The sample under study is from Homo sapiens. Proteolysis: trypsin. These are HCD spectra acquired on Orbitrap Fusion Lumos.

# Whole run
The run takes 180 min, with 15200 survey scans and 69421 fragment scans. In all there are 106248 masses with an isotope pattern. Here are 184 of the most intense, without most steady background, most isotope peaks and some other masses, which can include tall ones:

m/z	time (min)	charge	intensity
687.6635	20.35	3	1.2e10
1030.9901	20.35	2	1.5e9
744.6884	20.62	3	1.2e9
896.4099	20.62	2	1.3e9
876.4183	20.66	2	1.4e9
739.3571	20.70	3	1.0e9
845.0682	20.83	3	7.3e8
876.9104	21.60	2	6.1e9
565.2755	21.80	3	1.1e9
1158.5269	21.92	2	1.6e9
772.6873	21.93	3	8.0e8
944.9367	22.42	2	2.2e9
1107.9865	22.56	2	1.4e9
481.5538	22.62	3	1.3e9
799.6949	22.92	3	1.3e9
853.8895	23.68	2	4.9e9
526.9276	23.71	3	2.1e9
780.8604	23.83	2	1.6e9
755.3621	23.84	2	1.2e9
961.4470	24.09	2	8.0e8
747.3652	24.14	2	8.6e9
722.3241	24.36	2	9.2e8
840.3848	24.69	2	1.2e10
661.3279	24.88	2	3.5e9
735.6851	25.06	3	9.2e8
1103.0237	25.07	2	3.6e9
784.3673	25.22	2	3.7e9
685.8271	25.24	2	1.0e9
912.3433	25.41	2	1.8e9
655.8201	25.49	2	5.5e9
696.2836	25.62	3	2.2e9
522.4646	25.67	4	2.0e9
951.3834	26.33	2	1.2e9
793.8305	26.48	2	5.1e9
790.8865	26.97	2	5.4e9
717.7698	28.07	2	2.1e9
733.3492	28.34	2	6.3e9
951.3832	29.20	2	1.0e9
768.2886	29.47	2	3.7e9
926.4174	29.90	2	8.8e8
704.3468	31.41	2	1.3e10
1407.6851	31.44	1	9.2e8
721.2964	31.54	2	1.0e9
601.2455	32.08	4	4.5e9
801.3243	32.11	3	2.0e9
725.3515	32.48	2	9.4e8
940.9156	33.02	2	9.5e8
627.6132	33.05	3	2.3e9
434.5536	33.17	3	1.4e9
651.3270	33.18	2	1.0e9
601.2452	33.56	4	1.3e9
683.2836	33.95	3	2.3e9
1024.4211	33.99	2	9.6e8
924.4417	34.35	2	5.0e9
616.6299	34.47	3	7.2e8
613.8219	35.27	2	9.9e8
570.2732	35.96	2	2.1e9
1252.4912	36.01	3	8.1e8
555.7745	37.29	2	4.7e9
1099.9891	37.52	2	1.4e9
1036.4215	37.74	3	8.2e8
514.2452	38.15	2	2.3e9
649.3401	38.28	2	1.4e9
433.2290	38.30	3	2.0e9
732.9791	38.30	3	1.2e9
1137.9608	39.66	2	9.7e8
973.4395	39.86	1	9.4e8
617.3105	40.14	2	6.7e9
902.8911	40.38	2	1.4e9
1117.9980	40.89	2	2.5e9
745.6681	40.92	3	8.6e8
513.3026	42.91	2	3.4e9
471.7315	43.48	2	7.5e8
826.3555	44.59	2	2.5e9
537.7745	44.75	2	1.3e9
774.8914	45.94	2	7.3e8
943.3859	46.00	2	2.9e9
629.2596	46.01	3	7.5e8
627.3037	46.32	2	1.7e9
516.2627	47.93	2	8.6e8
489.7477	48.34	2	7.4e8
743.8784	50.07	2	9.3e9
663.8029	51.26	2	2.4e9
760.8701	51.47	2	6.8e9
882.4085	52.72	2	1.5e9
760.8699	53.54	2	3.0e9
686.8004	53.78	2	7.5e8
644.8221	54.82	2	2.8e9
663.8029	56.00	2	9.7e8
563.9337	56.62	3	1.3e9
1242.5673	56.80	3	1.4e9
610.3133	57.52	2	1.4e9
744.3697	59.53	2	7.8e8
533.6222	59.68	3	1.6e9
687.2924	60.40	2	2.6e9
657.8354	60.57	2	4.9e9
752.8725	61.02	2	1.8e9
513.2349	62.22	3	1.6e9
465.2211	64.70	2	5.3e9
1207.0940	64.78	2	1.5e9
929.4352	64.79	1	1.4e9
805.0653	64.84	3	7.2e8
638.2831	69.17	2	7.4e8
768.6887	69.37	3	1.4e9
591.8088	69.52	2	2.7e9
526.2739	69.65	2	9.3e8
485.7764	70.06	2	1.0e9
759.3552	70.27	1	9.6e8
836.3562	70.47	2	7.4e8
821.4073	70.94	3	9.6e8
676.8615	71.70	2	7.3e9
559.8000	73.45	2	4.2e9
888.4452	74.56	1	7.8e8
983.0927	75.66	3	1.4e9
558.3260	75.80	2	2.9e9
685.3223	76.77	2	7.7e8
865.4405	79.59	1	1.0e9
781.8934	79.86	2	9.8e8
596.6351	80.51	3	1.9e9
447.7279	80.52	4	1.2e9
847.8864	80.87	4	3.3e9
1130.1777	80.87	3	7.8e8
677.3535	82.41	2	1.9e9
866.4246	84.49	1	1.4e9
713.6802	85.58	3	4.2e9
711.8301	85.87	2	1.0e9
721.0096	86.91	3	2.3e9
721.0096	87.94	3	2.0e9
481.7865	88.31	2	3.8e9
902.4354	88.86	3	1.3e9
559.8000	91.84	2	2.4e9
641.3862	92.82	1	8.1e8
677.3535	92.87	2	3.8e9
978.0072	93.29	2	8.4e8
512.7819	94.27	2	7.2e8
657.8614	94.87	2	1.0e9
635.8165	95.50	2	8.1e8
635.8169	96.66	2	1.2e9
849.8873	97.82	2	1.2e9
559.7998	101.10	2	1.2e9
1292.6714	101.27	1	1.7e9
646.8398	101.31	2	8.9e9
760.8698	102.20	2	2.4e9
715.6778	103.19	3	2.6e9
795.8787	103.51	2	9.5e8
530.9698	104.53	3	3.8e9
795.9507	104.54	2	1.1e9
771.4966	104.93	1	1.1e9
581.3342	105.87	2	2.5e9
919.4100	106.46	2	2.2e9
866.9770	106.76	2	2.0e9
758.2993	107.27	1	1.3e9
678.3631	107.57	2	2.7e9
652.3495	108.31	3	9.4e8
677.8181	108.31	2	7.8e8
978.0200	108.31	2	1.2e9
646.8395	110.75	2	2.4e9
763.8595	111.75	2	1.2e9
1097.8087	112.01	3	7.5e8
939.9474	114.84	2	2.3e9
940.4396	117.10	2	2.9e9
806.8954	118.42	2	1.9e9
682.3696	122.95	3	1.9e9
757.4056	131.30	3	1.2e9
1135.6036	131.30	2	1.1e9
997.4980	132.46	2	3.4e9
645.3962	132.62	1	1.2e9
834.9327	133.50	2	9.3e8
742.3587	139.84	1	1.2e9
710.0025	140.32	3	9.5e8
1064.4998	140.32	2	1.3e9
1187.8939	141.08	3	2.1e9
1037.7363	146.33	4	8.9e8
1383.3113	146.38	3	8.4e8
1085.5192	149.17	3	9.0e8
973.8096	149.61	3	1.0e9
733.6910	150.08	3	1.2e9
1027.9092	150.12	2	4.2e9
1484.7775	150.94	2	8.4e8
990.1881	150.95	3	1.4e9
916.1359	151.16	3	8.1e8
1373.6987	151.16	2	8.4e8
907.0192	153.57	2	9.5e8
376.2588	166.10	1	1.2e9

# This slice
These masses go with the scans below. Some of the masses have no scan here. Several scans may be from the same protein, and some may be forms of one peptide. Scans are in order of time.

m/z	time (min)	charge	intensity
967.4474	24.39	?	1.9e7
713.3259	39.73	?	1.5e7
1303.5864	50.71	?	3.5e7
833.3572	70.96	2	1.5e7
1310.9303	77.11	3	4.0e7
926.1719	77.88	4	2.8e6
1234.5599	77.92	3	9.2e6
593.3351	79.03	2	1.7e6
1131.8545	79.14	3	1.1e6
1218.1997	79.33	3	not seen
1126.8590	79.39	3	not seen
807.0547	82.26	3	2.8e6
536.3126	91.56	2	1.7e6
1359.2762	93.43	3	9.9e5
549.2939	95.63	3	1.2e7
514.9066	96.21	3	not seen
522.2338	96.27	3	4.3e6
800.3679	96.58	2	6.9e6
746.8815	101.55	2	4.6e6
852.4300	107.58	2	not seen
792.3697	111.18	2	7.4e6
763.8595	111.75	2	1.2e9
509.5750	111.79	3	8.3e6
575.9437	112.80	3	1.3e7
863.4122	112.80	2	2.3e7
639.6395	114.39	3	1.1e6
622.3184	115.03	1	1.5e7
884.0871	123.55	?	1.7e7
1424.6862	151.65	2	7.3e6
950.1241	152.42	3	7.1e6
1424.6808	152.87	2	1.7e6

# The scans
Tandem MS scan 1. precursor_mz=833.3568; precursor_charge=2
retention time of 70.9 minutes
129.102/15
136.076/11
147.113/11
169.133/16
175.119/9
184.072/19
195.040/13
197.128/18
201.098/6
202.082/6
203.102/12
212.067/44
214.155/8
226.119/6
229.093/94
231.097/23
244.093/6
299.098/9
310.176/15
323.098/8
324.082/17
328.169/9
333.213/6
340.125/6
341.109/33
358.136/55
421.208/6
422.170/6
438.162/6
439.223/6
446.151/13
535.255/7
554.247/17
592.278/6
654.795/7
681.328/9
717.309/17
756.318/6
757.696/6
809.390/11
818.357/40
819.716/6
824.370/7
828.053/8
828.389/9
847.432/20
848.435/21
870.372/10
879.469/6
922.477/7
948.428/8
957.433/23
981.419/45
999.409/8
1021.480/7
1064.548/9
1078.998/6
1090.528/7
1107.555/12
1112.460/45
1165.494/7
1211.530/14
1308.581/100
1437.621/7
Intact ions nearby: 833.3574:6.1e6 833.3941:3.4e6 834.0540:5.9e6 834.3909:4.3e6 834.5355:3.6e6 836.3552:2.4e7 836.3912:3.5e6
Best candidate: NNEPVMYTYDEYK
Posterior probability: 99%
Other candidates: none found
Peak identities: 129.102 y_1-H2O | 136.076 immonium Y | 147.113 y_1 | 169.133 PV-CO internal | 197.128 PV internal | 201.098 a_2 | 212.067 b_2-NH3 | 229.093 b_2 | 244.093 NE internal | 310.176 y_2 | 328.169 PVM internal | 340.125 b_3-H2O | 341.109 b_3-NH3 | 358.136 b_3 | 421.208 y_3-H2O | 438.162 b_4-NH3 | 439.223 y_3 | 592.278 PVMYT internal | 654.795 y_10++ | 717.309 y_5 | 818.357 y_6 | 981.419 y_7 | 1211.530 y_9 | 1308.581 y_10 | 1437.621 y_11

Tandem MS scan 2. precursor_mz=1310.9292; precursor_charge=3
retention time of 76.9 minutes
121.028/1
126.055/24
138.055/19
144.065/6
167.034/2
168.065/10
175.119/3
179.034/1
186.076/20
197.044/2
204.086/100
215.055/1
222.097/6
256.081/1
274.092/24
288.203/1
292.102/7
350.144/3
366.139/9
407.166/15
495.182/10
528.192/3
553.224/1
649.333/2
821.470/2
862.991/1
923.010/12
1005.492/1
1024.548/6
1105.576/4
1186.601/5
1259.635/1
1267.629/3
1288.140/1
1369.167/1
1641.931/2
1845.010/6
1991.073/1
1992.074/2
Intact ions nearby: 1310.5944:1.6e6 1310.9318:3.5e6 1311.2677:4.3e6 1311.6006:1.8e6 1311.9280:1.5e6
Best candidate: none found

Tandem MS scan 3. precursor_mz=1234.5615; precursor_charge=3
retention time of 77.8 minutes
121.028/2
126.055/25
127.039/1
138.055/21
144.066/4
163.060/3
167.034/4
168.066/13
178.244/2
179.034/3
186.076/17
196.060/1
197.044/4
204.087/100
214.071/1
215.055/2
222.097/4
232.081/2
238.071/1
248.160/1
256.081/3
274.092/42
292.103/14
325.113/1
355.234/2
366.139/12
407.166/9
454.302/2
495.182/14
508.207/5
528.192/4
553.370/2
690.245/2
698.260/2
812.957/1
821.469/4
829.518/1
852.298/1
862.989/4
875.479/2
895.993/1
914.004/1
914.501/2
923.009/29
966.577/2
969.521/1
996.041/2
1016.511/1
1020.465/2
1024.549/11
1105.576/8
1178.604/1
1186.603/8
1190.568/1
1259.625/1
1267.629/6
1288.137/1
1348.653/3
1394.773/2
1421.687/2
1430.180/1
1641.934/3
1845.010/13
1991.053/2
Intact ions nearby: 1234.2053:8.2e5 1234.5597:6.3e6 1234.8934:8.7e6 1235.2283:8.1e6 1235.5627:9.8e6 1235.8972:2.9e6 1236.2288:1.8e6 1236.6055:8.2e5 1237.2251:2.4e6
Best candidate: LLQVVYLHSNN[Glycan:HexNAc4Hex5Fuc1NeuAc1]ITK
Posterior probability: 90%
Other candidates: none found
Peak identities: 138.055 ox HexNAc fragment | 144.066 ox HexNAc fragment | 168.066 ox HexNAc-2H2O | 186.076 ox HexNAc-H2O | 204.087 ox HexNAc | 248.160 y_2 | 274.092 ox NeuAc-H2O | 292.103 ox NeuAc | 355.234 b_3 | 366.139 ox HexHexNAc | 454.302 b_4 | 528.192 ox Hex2HexNAc | 553.370 b_5 | 821.469 Y0++ | 829.518 b_7 | 923.009 Y1++ | 966.577 b_8 | 996.041 Y1+Fuc++ | 1024.549 Y2++ | 1105.576 Y3++ | 1186.603 Y4++ | 1267.629 Y5++ | 1394.773 b_12 | 1641.934 Y0 | 1845.010 Y1 | 1991.053 Y1+Fuc

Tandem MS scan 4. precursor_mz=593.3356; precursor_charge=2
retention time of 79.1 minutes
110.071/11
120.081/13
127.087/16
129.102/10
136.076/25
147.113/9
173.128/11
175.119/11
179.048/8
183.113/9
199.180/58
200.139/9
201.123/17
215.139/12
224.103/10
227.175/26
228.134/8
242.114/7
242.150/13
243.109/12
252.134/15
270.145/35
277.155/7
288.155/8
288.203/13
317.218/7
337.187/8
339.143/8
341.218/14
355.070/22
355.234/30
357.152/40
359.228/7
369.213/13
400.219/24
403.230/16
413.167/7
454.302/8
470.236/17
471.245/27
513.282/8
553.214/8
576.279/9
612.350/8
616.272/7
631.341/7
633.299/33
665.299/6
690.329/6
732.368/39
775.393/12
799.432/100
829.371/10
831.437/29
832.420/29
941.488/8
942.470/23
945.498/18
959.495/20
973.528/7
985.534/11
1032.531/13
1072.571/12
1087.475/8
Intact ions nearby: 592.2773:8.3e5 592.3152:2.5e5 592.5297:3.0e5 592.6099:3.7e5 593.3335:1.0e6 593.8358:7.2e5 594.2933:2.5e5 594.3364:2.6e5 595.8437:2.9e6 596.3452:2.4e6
Best candidate: LLQVVYLHSN
Posterior probability: 99%
Other candidates: none found
Peak identities: 110.071 immonium H | 136.076 immonium Y | 199.180 a_2 | 227.175 b_2 | 339.143 y_3-H2O | 341.218 LQV internal | 355.234 b_3 | 357.152 y_3 | 454.302 b_4 | 470.236 y_4 | 471.245 y_8-H2O++ | 513.282 VYLH internal | 616.272 y_5-NH3 | 633.299 y_5 | 732.368 y_6 | 831.437 y_7 | 941.488 y_8-H2O | 942.470 y_8-NH3 | 959.495 y_8 | 1072.571 y_9

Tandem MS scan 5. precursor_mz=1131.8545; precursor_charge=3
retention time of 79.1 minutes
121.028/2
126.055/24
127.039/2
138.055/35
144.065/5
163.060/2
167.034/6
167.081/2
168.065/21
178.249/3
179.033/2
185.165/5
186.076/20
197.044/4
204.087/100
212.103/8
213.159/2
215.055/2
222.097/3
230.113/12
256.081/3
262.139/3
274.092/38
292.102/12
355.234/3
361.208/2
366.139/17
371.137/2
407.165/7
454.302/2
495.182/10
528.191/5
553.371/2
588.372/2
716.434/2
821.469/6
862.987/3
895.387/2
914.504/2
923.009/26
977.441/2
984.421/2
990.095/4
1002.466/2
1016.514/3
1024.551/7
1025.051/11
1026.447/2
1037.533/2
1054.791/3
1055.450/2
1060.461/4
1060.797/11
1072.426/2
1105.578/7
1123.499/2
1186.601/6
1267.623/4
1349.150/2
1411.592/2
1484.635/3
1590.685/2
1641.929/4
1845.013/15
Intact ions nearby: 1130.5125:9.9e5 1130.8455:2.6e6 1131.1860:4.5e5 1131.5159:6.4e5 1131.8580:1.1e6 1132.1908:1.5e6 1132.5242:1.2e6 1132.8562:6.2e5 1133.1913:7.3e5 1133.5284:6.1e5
Best candidate: LLQVVYLHSNN[Glycan:HexNAc4Hex4NeuAc1]ITK
Posterior probability: 90%
Other candidates: none found
Peak identities: 138.055 ox HexNAc fragment | 144.065 ox HexNAc fragment | 168.065 ox HexNAc-2H2O | 186.076 ox HexNAc-H2O | 204.087 ox HexNAc | 274.092 ox NeuAc-H2O | 292.102 ox NeuAc | 355.234 b_3 | 366.139 ox HexHexNAc | 454.302 b_4 | 528.191 ox Hex2HexNAc | 553.371 b_5 | 716.434 b_6 | 821.469 Y0++ | 923.009 Y1++ | 1024.551 Y2++ | 1025.051 Y2++ iso1 | 1105.578 Y3++ | 1186.601 Y4++ | 1267.623 Y5++ | 1641.929 Y0 | 1845.013 Y1

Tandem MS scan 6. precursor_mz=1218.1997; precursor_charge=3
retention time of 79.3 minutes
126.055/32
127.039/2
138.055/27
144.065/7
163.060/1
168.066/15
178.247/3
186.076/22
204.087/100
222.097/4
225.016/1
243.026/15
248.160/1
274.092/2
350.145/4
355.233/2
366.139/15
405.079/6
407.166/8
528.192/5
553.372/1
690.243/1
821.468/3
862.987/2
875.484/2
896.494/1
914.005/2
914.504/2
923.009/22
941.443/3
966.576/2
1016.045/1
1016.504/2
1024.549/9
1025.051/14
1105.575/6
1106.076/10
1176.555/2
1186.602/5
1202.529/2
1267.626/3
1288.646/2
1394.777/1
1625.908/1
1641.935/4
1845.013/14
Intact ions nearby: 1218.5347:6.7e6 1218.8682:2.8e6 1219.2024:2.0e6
Best candidate: LLQVVYLHSNNITK with an N-glycan of about 2011 Da, composition not settled
Posterior probability: 90%
Other candidates: none found
Peak identities: 138.055 ox HexNAc fragment | 144.065 ox HexNAc fragment | 168.066 ox HexNAc-2H2O | 186.076 ox HexNAc-H2O | 204.087 ox HexNAc | 248.160 y_2 | 355.233 b_3 | 366.139 ox HexHexNAc | 528.192 ox Hex2HexNAc | 553.372 b_5 | 821.468 Y0++ | 923.009 Y1++ | 966.576 b_8 | 1024.549 Y2++ | 1025.051 Y2++ iso1 | 1105.575 Y3++ | 1106.076 Y3++ iso1 | 1186.602 Y4++ | 1267.626 Y5++ | 1394.777 b_12 | 1641.935 Y0 | 1845.013 Y1

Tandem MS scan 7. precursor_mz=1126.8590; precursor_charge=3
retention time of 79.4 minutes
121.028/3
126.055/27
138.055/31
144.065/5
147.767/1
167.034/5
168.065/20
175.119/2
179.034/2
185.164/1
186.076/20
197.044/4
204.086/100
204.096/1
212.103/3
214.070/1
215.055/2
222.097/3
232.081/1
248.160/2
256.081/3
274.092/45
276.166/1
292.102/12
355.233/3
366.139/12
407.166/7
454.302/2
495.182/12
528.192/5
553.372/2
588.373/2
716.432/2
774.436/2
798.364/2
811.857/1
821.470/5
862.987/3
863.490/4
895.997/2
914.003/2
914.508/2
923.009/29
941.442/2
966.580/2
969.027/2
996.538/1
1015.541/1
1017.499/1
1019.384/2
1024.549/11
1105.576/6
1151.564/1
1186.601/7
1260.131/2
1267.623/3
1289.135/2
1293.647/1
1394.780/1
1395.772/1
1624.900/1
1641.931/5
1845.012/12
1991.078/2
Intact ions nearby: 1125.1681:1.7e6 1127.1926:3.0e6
Best candidate: LLQVVYLHSNN[Glycan:HexNAc4Hex3Fuc1NeuAc1]ITK with an M+1 precursor
Posterior probability: 90%
Other candidates: none found
Peak identities: 138.055 ox HexNAc fragment | 144.065 ox HexNAc fragment | 168.065 ox HexNAc-2H2O | 186.076 ox HexNAc-H2O | 204.086 ox HexNAc | 248.160 y_2 | 274.092 ox NeuAc-H2O | 292.102 ox NeuAc | 355.233 b_3 | 366.139 ox HexHexNAc | 454.302 b_4 | 528.192 ox Hex2HexNAc | 553.372 b_5 | 716.432 b_6 | 821.470 Y0++ | 923.009 Y1++ | 966.580 b_8 | 1024.549 Y2++ | 1105.576 Y3++ | 1186.601 Y4++ | 1267.623 Y5++ | 1394.780 b_12 | 1395.772 b_12 iso1 | 1641.931 Y0 | 1845.012 Y1 | 1991.078 Y1+Fuc

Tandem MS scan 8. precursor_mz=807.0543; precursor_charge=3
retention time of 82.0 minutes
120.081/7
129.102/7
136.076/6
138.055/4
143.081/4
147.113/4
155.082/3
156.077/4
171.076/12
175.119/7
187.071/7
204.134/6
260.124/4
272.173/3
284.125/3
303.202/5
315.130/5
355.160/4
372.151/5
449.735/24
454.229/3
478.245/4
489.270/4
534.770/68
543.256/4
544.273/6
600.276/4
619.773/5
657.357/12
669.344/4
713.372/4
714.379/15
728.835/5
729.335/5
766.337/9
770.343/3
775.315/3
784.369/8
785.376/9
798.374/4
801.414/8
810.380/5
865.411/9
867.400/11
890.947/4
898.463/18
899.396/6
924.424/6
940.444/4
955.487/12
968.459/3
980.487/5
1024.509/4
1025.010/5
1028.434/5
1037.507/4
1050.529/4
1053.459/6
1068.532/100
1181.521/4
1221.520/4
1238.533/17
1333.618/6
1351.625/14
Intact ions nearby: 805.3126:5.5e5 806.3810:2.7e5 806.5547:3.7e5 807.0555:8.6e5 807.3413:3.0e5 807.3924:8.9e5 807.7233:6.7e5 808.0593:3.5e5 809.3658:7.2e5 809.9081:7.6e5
Best candidate: no confident match

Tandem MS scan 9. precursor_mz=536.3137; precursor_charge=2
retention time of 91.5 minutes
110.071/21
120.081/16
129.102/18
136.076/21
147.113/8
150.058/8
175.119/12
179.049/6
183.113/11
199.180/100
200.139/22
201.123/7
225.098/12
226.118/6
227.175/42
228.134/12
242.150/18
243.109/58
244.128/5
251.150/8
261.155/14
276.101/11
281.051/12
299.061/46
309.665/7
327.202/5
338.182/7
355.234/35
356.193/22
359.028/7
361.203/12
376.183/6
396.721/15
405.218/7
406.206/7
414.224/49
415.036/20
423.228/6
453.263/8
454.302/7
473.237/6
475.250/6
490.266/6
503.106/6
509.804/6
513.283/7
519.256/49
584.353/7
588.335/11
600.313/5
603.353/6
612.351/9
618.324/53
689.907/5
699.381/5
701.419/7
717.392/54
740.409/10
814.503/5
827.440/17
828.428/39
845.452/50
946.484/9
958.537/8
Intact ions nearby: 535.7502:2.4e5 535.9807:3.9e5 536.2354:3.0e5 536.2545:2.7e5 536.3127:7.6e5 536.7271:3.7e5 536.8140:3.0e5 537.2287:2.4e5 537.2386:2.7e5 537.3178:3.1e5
Relative to scan 4, this peptide measures about 114.04 Da lighter. The peaks in common include that scan's b_2, b_3 and b_4. Moved by the same mass: scan 4's y_3 to 243.109 (y_2 here), y_4 to 356.193 (y_3 here), y_5 to 519.256 (y_4 here), y_6 to 618.324 (y_5 here), y_7 to 717.392 (y_6 here).
Best candidate: LLQVVYLHS
Posterior probability: 99%
Other candidates: none found
Peak identities: 110.071 immonium H | 136.076 immonium Y | 199.180 a_2 | 200.139 QV-CO internal | 225.098 y_2-H2O | 227.175 b_2 | 228.134 QV internal | 242.150 LQ internal | 243.109 y_2 | 251.150 LH internal | 309.665 y_5++ | 327.202 QVV internal | 338.182 y_3-H2O | 355.234 b_3 | 356.193 y_3 | 414.224 y_7-H2O++ | 423.228 y_7++ | 454.302 b_4 | 490.266 QVVY internal | 513.283 VYLH internal | 519.256 y_4 | 600.313 y_5-H2O | 618.324 y_5 | 699.381 y_6-H2O | 717.392 y_6 | 827.440 y_7-H2O | 828.428 y_7-NH3 | 845.452 y_7 | 958.537 y_8

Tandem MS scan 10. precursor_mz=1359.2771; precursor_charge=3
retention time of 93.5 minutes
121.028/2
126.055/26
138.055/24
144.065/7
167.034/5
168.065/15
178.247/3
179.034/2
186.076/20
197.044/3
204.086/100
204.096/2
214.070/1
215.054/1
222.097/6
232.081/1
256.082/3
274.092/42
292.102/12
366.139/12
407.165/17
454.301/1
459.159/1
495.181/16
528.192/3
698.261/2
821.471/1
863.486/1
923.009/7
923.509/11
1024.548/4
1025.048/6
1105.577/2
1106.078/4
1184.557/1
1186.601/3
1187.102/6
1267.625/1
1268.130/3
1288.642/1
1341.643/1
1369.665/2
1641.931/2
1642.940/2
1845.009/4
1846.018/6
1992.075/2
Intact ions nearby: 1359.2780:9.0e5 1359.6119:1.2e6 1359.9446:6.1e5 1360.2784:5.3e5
Best candidate: no peptide assigned

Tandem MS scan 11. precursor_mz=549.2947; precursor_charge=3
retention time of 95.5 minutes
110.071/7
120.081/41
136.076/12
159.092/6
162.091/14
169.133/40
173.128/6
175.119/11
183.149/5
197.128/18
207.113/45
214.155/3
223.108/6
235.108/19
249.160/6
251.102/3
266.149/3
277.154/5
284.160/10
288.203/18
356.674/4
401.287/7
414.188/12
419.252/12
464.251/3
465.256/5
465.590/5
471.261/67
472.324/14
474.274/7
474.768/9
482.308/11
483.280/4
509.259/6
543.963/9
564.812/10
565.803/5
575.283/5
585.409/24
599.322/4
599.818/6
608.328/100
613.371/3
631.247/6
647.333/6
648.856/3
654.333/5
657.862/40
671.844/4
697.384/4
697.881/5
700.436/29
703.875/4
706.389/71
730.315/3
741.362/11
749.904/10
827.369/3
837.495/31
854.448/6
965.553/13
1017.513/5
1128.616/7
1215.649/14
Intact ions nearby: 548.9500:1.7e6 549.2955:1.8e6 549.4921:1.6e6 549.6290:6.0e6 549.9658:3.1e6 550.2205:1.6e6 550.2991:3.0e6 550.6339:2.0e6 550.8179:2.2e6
Best candidate: FSPVSYQHDLALLR
Posterior probability: 99%
Other candidates: none found
Peak identities: 110.071 immonium H | 120.081 immonium F | 136.076 immonium Y | 169.133 PV-CO internal | 175.119 y_1 | 197.128 PV internal | 207.113 a_2 | 223.108 SY-CO internal | 235.108 b_2 | 251.102 SY internal | 266.149 SPV-H2O internal | 284.160 SPV internal | 288.203 y_2 | 401.287 y_3 | 419.252 y_7++ | 471.261 y_12+++ | 472.324 y_4 | 474.274 y_8-H2O++ | 474.768 y_8-NH3++ | 483.280 y_8++ | 564.812 y_9++ | 575.283 PVSYQ internal | 585.409 y_5 | 599.322 y_10-H2O++ | 599.818 y_10-NH3++ | 608.328 y_10++ | 648.856 y_11-H2O++ | 657.862 y_11++ | 697.384 y_12-H2O++ | 697.881 y_12-NH3++ | 700.436 y_6 | 706.389 y_12++ | 749.904 y_13++ | 837.495 y_7 | 965.553 y_8 | 1128.616 y_9 | 1215.649 y_10

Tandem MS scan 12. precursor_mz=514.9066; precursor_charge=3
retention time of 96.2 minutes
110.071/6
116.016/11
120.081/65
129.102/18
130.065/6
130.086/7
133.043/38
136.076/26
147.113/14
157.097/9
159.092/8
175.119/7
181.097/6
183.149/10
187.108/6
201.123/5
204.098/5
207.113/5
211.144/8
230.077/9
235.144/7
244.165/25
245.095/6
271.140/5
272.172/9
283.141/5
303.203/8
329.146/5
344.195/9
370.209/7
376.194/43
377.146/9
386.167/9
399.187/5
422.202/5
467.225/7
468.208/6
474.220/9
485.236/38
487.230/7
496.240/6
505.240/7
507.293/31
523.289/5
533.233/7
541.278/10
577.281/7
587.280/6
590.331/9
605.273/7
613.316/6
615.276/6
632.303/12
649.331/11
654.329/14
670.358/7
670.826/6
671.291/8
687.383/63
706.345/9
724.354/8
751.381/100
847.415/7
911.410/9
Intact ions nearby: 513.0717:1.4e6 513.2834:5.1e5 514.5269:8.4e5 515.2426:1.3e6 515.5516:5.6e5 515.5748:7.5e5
Best candidate: VGVNDFC[Carbamidomethyl]PM[Oxidation]GFGVK
Posterior probability: 99%
Other candidates: none found
Peak identities: 120.081 immonium F | 129.102 a_2 | 130.086 y_1-NH3 | 133.043 immonium C(cam) | 147.113 y_1 | 157.097 b_2 | 230.077 ND internal | 245.095 PM[Oxidation] internal | 271.140 GVN internal | 303.203 y_3 | 329.146 VND internal | 344.195 y_7-CH4SO++ | 370.209 b_4 | 376.194 y_7++ | 377.146 NDF internal | 386.167 GVND internal | 467.225 b_5-H2O | 468.208 b_5-NH3 | 485.236 b_5 | 507.293 y_5 | 590.331 y_6-CH4SO | 605.273 PM[Oxidation]GFGV internal | 615.276 b_6-NH3 | 632.303 b_6 | 654.329 y_6 | 687.383 y_7-CH4SO | 751.381 y_7 | 847.415 y_8-CH4SO | 911.410 y_8

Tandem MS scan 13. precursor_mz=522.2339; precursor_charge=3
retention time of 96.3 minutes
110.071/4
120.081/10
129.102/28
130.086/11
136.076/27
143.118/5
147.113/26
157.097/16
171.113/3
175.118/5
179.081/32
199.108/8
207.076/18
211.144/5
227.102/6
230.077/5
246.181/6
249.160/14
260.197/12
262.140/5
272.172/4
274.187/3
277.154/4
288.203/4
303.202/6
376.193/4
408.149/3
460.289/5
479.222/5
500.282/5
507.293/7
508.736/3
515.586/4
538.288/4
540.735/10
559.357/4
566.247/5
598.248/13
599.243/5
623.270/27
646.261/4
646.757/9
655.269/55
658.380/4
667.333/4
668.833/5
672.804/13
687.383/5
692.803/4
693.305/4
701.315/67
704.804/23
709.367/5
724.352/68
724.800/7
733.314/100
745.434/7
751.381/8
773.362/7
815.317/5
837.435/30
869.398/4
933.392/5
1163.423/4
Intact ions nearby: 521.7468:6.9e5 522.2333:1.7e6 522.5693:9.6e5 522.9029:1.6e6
Compared with scan 12, this peptide measures about 21.98 Da heavier. Shared peaks include that scan's b_2, y_1, y_3, y_5, y_7 and y_7++.
Best candidate: VGVNDFC[Carbamidomethyl]PM[Oxidation]GFGVK, carrying a sodium ion in place of a proton (+21.982 Da) at an undetermined site
Posterior probability: 80%
Other candidates: VGVNDFC[Carbamidomethyl]P[Oxidation]MGFGVK plus a sodium ion in place of a proton (+21.982 Da), site not determined, probability 10%
Localization is not certain.
Peak identities under the best match: 120.081 immonium F | 129.102 a_2 | 130.086 y_1-NH3 | 147.113 y_1 | 157.097 b_2 | 246.181 y_2 | 303.202 y_3 | 376.193 y_7++ | 408.149 GVND[Cation:Na] internal | 507.293 y_5 | 566.247 y_10-CH4SO++ | 598.248 y_10++ | 623.270 y_11-CH4SO++ | 646.261 y_11-H2O++ | 646.757 y_11-NH3++ | 655.269 y_11++ | 672.804 y_12-CH4SO++ | 687.383 y_7-CH4SO | 701.315 y_13-CH4SO++ | 704.804 y_12++ | 724.800 y_13-NH3++ | 733.314 y_13++ | 751.381 y_7

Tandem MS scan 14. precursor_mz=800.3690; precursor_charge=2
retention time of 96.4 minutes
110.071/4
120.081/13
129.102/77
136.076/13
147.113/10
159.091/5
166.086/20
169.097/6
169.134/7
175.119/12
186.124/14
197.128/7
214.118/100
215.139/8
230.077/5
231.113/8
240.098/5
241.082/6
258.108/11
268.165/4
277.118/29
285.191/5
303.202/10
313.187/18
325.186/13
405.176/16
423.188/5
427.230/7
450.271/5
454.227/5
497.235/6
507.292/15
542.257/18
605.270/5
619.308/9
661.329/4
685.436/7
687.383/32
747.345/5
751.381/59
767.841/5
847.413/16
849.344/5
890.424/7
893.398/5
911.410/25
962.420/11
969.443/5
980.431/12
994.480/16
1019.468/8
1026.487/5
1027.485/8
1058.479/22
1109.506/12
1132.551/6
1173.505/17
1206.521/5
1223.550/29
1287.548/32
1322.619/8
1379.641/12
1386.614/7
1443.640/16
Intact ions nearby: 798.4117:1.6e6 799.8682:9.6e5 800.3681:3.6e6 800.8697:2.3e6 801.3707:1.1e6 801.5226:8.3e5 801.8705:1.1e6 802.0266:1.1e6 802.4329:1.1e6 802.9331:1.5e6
Against scan 12, this peptide measures about 57.03 Da heavier. The peaks in common include scan 12's y_1, y_3, y_5, y_7 and y_8. Shifted by that mass: scan 12's b_2 to 214.118, b_4 to 427.230, b_5 to 542.257.
Best candidate: [Carbamidomethyl]-VGVNDFC[Carbamidomethyl]PM[Oxidation]GFGVK
Posterior probability: 60%
Other candidates: [Carbamidomethyl]-VGVNDFC[Carbamidomethyl]P[Oxidation]MGFGVK, probability 30%
Localization is not certain.
Peak identities under the best match: 120.081 immonium F | 129.102 a_1 | 147.113 y_1 | 186.124 a_2 | 214.118 b_2 | 230.077 ND internal | 285.191 a_3 | 303.202 y_3 | 313.187 b_3 | 427.230 b_4 | 450.271 y_4 | 507.292 y_5 | 542.257 b_5 | 605.270 PM[Oxidation]GFGV internal | 687.383 y_7-CH4SO | 751.381 y_7 | 847.413 y_8-CH4SO | 911.410 y_8 | 994.480 y_9-CH4SO | 1058.479 y_9 | 1109.506 y_10-CH4SO | 1173.505 y_10 | 1223.550 y_11-CH4SO | 1287.548 y_11 | 1322.619 y_12-CH4SO | 1379.641 y_13-CH4SO | 1386.614 y_12 | 1443.640 y_13

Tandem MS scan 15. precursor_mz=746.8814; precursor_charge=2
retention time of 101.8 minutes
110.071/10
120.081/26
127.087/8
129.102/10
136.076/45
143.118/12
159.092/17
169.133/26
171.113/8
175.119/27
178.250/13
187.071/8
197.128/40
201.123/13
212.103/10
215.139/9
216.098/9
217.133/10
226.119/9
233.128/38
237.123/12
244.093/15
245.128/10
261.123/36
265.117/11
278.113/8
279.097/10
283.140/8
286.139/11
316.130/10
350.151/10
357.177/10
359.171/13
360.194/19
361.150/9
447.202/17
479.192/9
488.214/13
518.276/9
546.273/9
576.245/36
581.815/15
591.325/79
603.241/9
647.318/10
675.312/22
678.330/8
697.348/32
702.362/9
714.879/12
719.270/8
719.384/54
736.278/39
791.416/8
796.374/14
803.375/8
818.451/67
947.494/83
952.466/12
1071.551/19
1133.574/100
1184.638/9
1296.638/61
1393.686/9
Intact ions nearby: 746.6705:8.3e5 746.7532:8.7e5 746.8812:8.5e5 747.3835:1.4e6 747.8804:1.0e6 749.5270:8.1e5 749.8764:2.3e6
Best candidate: VPYWEVQPATFR
Posterior probability: 99%
Other candidates: none found
Peak identities: 120.081 immonium F | 136.076 immonium Y | 159.092 immonium W | 169.133 a_2 | 175.119 y_1 | 197.128 b_2 | 226.119 QP internal | 233.128 PY-CO internal | 261.123 PY internal | 316.130 WE internal | 350.151 YW internal | 357.177 EVQ internal | 360.194 b_3 | 447.202 PYW internal | 479.192 YWE internal | 518.276 a_4 | 546.273 b_4 | 576.245 PYWE internal | 591.325 y_5 | 647.318 a_5 | 675.312 b_5 | 697.348 y_11++ | 702.362 y_6-NH3 | 719.384 y_6 | 803.375 PYWEVQ internal | 818.451 y_7 | 947.494 y_8 | 1133.574 y_9 | 1296.638 y_10 | 1393.686 y_11

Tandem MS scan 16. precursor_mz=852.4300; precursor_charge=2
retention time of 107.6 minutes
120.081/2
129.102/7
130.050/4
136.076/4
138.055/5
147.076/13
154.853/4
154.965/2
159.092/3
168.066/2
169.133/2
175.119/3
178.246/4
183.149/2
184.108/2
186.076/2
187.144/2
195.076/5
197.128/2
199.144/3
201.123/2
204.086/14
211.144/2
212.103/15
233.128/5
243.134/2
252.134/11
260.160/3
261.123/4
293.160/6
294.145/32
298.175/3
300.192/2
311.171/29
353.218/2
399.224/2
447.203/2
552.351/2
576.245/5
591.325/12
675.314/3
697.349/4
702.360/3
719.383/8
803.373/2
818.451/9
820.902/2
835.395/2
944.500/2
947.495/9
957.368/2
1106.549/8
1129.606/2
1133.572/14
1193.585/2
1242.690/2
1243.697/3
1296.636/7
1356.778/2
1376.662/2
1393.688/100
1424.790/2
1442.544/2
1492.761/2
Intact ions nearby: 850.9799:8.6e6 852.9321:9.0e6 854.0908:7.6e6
Relative to scan 15, this peptide measures about 211.10 Da heavier. The peaks in common include scan 15's y_5, y_6, y_7, y_8, y_9, y_10, y_11 and y_11++.
Best candidate: NPVPYWEVQPATFR
Posterior probability: 99%
Other candidates: none found
Peak identities: 120.081 immonium F | 136.076 immonium Y | 159.092 immonium W | 169.133 PV-CO internal | 175.119 y_1 | 184.108 a_2 | 195.076 b_2-NH3 | 197.128 PV internal | 212.103 b_2 | 233.128 PY-CO internal | 261.123 PY internal | 293.160 b_3-H2O | 294.145 b_3-NH3 | 311.171 b_3 | 447.203 PYW internal | 576.245 PYWE internal | 591.325 y_5 | 675.314 PYWEV internal | 697.349 y_11++ | 702.360 y_6-NH3 | 719.383 y_6 | 803.373 PYWEVQ internal | 818.451 y_7 | 947.495 y_8 | 1133.572 y_9 | 1296.636 y_10 | 1376.662 y_11-NH3 | 1393.688 y_11 | 1492.761 y_12

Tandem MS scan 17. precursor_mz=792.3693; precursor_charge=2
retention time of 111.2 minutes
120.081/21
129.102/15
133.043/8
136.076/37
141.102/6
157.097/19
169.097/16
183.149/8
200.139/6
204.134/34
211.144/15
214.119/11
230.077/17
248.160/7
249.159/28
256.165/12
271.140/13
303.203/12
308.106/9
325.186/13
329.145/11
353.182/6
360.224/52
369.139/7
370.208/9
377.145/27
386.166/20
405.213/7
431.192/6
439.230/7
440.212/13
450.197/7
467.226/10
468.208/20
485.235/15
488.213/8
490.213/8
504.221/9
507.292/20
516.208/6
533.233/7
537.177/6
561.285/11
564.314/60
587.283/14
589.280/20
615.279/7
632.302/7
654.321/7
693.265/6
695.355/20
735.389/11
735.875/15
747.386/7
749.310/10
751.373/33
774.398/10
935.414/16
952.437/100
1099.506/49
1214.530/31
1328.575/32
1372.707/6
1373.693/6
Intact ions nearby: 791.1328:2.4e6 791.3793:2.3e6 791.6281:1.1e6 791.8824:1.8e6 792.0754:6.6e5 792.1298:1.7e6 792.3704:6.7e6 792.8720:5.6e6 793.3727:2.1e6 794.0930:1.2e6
Best candidate: not identified

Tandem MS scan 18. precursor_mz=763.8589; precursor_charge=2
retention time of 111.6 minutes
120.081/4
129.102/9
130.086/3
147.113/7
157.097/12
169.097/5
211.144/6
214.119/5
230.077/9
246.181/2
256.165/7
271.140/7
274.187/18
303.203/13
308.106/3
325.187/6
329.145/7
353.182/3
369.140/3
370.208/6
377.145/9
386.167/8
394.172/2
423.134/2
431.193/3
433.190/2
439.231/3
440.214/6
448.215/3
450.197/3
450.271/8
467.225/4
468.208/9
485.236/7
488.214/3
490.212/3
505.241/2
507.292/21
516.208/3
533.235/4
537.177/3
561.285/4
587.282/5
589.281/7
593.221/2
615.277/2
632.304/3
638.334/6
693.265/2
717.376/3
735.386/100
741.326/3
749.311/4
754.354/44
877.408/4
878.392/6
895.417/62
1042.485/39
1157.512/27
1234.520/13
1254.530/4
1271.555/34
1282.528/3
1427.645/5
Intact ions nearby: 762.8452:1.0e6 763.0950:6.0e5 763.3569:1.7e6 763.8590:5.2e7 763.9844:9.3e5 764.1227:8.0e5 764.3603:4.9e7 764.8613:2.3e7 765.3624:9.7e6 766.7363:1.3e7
Relative to scan 12, this peptide measures about 15.99 Da lighter. Shared peaks include that scan's b_2, b_4, b_5, b_6, y_1, y_3 and y_5. Moved by the same mass: scan 12's y_6 to 638.334, y_7 to 735.386, y_8 to 895.417.
Best candidate: VGVNDFC[Carbamidomethyl]PMGFGVK
Posterior probability: 99%
Other candidates: none found
Peak identities: 120.081 immonium F | 129.102 a_2 | 130.086 y_1-NH3 | 147.113 y_1 | 157.097 b_2 | 214.119 VN internal | 230.077 ND internal | 246.181 y_2 | 256.165 b_3 | 271.140 GVN internal | 303.203 y_3 | 308.106 FC[Carbamidomethyl] internal | 329.145 VND internal | 353.182 b_4-NH3 | 370.208 b_4 | 377.145 NDF internal | 386.167 GVND internal | 423.134 DFC[Carbamidomethyl] internal | 433.190 PMGF internal | 448.215 y_8++ | 450.271 y_4 | 467.225 b_5-H2O | 468.208 b_5-NH3 | 485.236 b_5 | 490.212 PMGFG internal | 507.292 y_5 | 537.177 NDFC[Carbamidomethyl] internal | 589.281 PMGFGV internal | 615.277 b_6-NH3 | 632.304 b_6 | 638.334 y_6 | 735.386 y_7 | 878.392 y_8-NH3 | 895.417 y_8 | 1042.485 y_9 | 1157.512 y_10 | 1254.530 y_11-NH3 | 1271.555 y_11 | 1427.645 y_13

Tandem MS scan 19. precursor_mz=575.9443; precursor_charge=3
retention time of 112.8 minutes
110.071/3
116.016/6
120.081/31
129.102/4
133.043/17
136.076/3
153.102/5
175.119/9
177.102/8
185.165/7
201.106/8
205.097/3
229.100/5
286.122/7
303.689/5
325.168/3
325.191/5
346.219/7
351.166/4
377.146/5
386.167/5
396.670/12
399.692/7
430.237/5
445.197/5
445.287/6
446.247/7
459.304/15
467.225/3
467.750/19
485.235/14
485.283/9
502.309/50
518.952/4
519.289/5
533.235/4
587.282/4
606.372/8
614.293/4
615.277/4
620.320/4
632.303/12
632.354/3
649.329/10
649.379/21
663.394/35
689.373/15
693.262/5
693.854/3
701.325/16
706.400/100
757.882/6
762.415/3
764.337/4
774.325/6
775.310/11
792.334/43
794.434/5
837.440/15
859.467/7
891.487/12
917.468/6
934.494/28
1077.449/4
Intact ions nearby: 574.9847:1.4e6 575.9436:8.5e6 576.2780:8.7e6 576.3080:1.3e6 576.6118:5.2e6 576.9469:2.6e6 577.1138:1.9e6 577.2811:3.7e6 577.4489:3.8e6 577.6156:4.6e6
Compared with scan 18, this peptide measures about 199.11 Da heavier. Recurring here: scan 18's b_5 and b_6. Shifted by that mass: that scan's y_1 to 346.219 (y_2 here), y_2 to 445.287 (y_3 here), y_3 to 502.309 (y_4 here), y_4 to 649.379 (y_5 here), y_5 to 706.400 (y_6 here).
Best candidate: VGVNDFC[Carbamidomethyl]PMGFGVK[Carbamyl]R
Posterior probability: 90%
Other candidates: none found
Peak identities: 120.081 immonium F | 129.102 a_2 | 133.043 immonium C(cam) | 175.119 y_1 | 177.102 GF-CO internal | 201.106 PM-CO internal | 205.097 GF internal | 229.100 PM internal | 286.122 PMG internal | 325.191 y_5++ | 346.219 y_2 | 377.146 NDF internal | 386.167 GVND internal | 445.287 y_3 | 467.225 b_5-H2O | 467.750 y_8++ | 485.235 b_5 | 485.283 y_4-NH3 | 502.309 y_4 | 614.293 b_6-H2O | 615.277 b_6-NH3 | 632.303 b_6 | 632.354 y_5-NH3 | 649.379 y_5 | 689.373 y_6-NH3 | 706.400 y_6 | 764.337 a_7 | 774.325 b_7-H2O | 775.310 b_7-NH3 | 792.334 b_7 | 837.440 y_7 | 917.468 y_8-NH3 | 934.494 y_8 | 1077.449 b_10

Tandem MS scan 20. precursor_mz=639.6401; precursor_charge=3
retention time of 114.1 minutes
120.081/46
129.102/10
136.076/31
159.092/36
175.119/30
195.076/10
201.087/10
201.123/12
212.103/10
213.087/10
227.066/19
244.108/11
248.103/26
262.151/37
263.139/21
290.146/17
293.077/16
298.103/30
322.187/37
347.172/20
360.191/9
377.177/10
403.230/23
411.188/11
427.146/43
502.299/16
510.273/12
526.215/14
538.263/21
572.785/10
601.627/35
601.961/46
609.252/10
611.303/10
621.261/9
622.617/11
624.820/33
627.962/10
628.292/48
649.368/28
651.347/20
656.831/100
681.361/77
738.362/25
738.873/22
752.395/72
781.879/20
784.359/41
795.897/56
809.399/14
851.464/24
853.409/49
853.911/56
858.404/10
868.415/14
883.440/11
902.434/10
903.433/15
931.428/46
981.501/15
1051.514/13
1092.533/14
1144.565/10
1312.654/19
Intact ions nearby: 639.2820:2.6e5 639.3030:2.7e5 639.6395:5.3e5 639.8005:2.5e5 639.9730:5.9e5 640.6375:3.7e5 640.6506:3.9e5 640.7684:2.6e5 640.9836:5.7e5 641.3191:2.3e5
Best candidate: NPDNDIRPWC[Carbamidomethyl]FVLN[Deamidated]R
Posterior probability: 99%
Other candidates: none found
Peak identities: 120.081 immonium F | 159.092 immonium W | 175.119 y_1 | 195.076 b_2-NH3 | 212.103 b_2 | 290.146 y_2 | 403.230 y_3 | 502.299 y_4 | 601.627 y_14+++ | 601.961 y_14+++ iso1 | 624.820 y_9++ | 649.368 y_5 | 681.361 y_10++ | 738.873 y_11++ | 795.897 y_12++ | 809.399 y_6 | 853.409 y_13++ | 853.911 y_13++ iso1 | 1092.533 y_8

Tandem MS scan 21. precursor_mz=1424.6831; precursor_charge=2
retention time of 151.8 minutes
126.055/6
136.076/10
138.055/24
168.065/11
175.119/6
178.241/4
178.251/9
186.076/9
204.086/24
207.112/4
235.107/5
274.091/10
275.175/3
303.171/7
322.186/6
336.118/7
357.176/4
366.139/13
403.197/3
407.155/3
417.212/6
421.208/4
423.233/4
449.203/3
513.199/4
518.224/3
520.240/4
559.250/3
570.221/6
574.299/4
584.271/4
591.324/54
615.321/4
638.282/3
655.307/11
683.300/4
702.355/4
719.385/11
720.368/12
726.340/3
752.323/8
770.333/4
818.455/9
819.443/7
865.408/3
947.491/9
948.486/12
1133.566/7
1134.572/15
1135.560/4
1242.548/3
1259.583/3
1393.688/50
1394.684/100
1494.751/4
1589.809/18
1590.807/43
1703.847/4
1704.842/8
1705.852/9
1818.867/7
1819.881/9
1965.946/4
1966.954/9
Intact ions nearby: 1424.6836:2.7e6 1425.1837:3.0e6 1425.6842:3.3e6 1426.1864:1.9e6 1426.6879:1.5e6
Against scan 16, this peptide measures about 1144.51 Da heavier. The peaks in common include scan 16's y_1, y_5, y_6, y_7, y_8, y_9 and y_11.
Best candidate: AYYN[Deamidated]GISLFN[Deamidated]NPVPYWEVQPATFR
Posterior probability: 55%
Other candidates: AYYN[Deamidated]GISLFNN[Deamidated]PVPYWEVQPATFR, probability 45%
Localization is not certain.
Peak identities under the best match: 136.076 immonium Y | 175.119 y_1 | 207.112 a_2 | 235.107 b_2 | 322.186 y_2 | 336.118 YN[Deamidated]G internal | 357.176 EVQ internal | 417.212 PATF internal | 423.233 y_3 | 449.203 YN[Deamidated]GI internal | 513.199 b_4 | 570.221 b_5 | 574.299 y_5-NH3 | 591.324 y_5 | 655.307 a_6 | 683.300 b_6 | 702.355 y_6-NH3 | 719.385 y_6 | 752.323 b_7-H2O | 770.333 b_7 | 818.455 y_7 | 865.408 b_8-H2O | 947.491 y_8 | 1133.566 y_9 | 1393.688 y_11 | 1589.809 y_13 | 1703.847 y_14 | 1704.842 y_14 iso1 | 1705.852 y_14 iso2 | 1818.867 y_15 | 1819.881 y_15 iso1 | 1965.946 y_16 | 1966.954 y_16 iso1

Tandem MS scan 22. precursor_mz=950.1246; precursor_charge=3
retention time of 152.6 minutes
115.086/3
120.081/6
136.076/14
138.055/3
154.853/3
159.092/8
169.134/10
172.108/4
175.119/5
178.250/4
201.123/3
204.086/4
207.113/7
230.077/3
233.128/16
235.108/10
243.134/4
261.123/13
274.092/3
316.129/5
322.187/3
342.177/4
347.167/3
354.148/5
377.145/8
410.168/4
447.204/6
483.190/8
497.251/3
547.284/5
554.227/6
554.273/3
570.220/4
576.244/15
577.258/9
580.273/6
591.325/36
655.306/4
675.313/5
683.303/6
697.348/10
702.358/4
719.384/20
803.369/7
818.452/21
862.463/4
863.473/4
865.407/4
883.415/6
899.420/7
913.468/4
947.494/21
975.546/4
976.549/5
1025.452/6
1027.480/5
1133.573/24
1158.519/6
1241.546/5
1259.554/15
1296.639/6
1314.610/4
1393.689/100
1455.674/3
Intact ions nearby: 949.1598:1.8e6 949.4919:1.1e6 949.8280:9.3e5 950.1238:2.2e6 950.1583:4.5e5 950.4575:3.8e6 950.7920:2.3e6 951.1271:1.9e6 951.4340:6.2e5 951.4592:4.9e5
Best candidate: AYYN[Deamidated]GISLFN[Deamidated]NPVPYWEVQPATFR
Posterior probability: 50%
Other candidates: AYYN[Deamidated]GISLFNN[Deamidated]PVPYWEVQPATFR, probability 50%
Localization is not certain.
Peak identities under the best match: 120.081 immonium F | 136.076 immonium Y | 159.092 immonium W | 175.119 y_1 | 201.123 IS internal | 207.113 a_2 | 230.077 N[Deamidated]N internal | 233.128 PY-CO internal | 235.108 b_2 | 261.123 PY internal | 316.129 WE internal | 322.187 y_2 | 377.145 FN[Deamidated]N internal | 447.204 PYW internal | 570.220 b_5 | 576.244 PYWE internal | 591.325 y_5 | 655.306 a_6 | 675.313 PYWEV internal | 683.303 b_6 | 697.348 y_11++ | 702.358 y_6-NH3 | 719.384 y_6 | 803.369 PYWEVQ internal | 818.452 y_7 | 865.407 b_8-H2O | 883.415 b_8 | 947.494 y_8 | 1133.573 y_9 | 1241.546 b_11-H2O | 1259.554 b_11 | 1296.639 y_10 | 1393.689 y_11 | 1455.674 b_13

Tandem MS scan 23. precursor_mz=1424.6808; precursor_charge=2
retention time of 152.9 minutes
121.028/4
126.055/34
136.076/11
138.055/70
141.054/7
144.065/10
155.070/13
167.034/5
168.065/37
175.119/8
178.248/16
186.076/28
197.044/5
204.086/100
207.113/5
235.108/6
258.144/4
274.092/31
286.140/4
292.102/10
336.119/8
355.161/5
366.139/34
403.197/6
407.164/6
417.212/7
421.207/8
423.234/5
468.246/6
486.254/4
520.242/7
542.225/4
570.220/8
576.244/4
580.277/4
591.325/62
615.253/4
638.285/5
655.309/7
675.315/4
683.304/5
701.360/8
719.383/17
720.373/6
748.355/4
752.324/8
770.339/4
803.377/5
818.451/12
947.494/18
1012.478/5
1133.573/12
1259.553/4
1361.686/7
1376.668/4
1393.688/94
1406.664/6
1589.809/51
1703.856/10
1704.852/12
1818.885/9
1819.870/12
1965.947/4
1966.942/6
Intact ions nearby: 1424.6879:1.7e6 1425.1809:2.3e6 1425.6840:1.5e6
Relative to scan 16, this peptide measures about 1144.50 Da heavier. Recurring here: scan 16's y_1, y_5, y_6, y_7, y_8, y_9 and y_11.
Best candidate: AYYN[Deamidated]GISLFN[Deamidated]NPVPYWEVQPATFR
Posterior probability: 55%
Other candidates: AYYN[Deamidated]GISLFNN[Deamidated]PVPYWEVQPATFR, probability 40%
Localization is not certain.
Peak identities under the best match: 136.076 immonium Y | 175.119 y_1 | 207.113 a_2 | 235.108 b_2 | 258.144 GIS internal | 286.140 N[Deamidated]GI internal | 336.119 YN[Deamidated]G internal | 417.212 PATF internal | 423.234 y_3 | 542.225 a_5 | 570.220 b_5 | 576.244 PYWE internal | 591.325 y_5 | 655.309 a_6 | 675.315 PYWEV internal | 683.304 b_6 | 719.383 y_6 | 752.324 b_7-H2O | 770.339 b_7 | 803.377 PYWEVQ internal | 818.451 y_7 | 947.494 y_8 | 1012.478 b_9-H2O | 1133.573 y_9 | 1259.553 b_11 | 1376.668 y_11-NH3 | 1393.688 y_11 | 1589.809 y_13 | 1703.856 y_14 | 1704.852 y_14 iso1 | 1818.885 y_15 | 1965.947 y_16 | 1966.942 y_16 iso1

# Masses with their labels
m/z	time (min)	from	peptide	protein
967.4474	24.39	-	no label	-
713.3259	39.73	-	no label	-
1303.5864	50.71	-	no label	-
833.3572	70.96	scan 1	NNEPVMYTYDEYK	COL8A1
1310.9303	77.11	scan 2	no label	-
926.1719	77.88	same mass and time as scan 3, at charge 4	LLQVVYLHSNN[Glycan:HexNAc4Hex5Fuc1NeuAc1]ITK	BGN
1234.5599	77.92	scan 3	LLQVVYLHSNN[Glycan:HexNAc4Hex5Fuc1NeuAc1]ITK	BGN
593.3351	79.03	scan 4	LLQVVYLHSN	BGN
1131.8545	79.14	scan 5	LLQVVYLHSNN[Glycan:HexNAc4Hex4NeuAc1]ITK	BGN
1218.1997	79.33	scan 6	LLQVVYLHSNNITK, glycosylated (about 2011 Da of glycan, composition uncertain)	BGN
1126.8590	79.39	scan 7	LLQVVYLHSNN[Glycan:HexNAc4Hex3Fuc1NeuAc1]ITK with an M+1 precursor	BGN
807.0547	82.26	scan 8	no label	-
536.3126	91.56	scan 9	LLQVVYLHS	BGN
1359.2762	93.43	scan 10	no label	-
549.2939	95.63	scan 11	FSPVSYQHDLALLR	F12
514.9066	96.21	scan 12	VGVNDFC[Carbamidomethyl]PM[Oxidation]GFGVK	BGN
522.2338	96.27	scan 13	VGVNDFC[Carbamidomethyl]PM[Oxidation]GFGVK with a sodium ion in place of a proton (+21.982 Da) (unlocalised) (site uncertain)	BGN
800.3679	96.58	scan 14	[Carbamidomethyl]-VGVNDFC[Carbamidomethyl]PM[Oxidation]GFGVK (site uncertain)	BGN
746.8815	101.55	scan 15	VPYWEVQPATFR	BGN
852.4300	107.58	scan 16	NPVPYWEVQPATFR	BGN
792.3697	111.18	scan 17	no label	-
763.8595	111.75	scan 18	VGVNDFC[Carbamidomethyl]PMGFGVK	BGN
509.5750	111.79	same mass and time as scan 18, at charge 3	VGVNDFC[Carbamidomethyl]PMGFGVK	BGN
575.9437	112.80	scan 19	VGVNDFC[Carbamidomethyl]PMGFGVK[Carbamyl]R	BGN
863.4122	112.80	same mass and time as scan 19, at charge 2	VGVNDFC[Carbamidomethyl]PMGFGVK[Carbamyl]R	BGN
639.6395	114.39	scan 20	NPDNDIRPWC[Carbamidomethyl]FVLN[Deamidated]R	F12
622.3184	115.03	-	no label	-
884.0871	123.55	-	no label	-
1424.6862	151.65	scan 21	AYYN[Deamidated]GISLFN[Deamidated]NPVPYWEVQPATFR (site uncertain)	BGN
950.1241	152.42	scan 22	AYYN[Deamidated]GISLFN[Deamidated]NPVPYWEVQPATFR (site uncertain)	BGN
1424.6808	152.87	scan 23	AYYN[Deamidated]GISLFN[Deamidated]NPVPYWEVQPATFR (site uncertain)	BGN

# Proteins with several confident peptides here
- Scans 3, 4, 5, 6, 7, 9, 12, 13, 14, 15, 16, 18, 19, 21, 22 and 23: 8 peptides of Biglycan (BGN, P21810). These scans cover residues 301-353 of its 368 residues.
- Scans 11 and 20: 2 peptides of Coagulation factor XII (F12, P00748). These scans cover residues 268-282 and 453-466 of its 615 residues.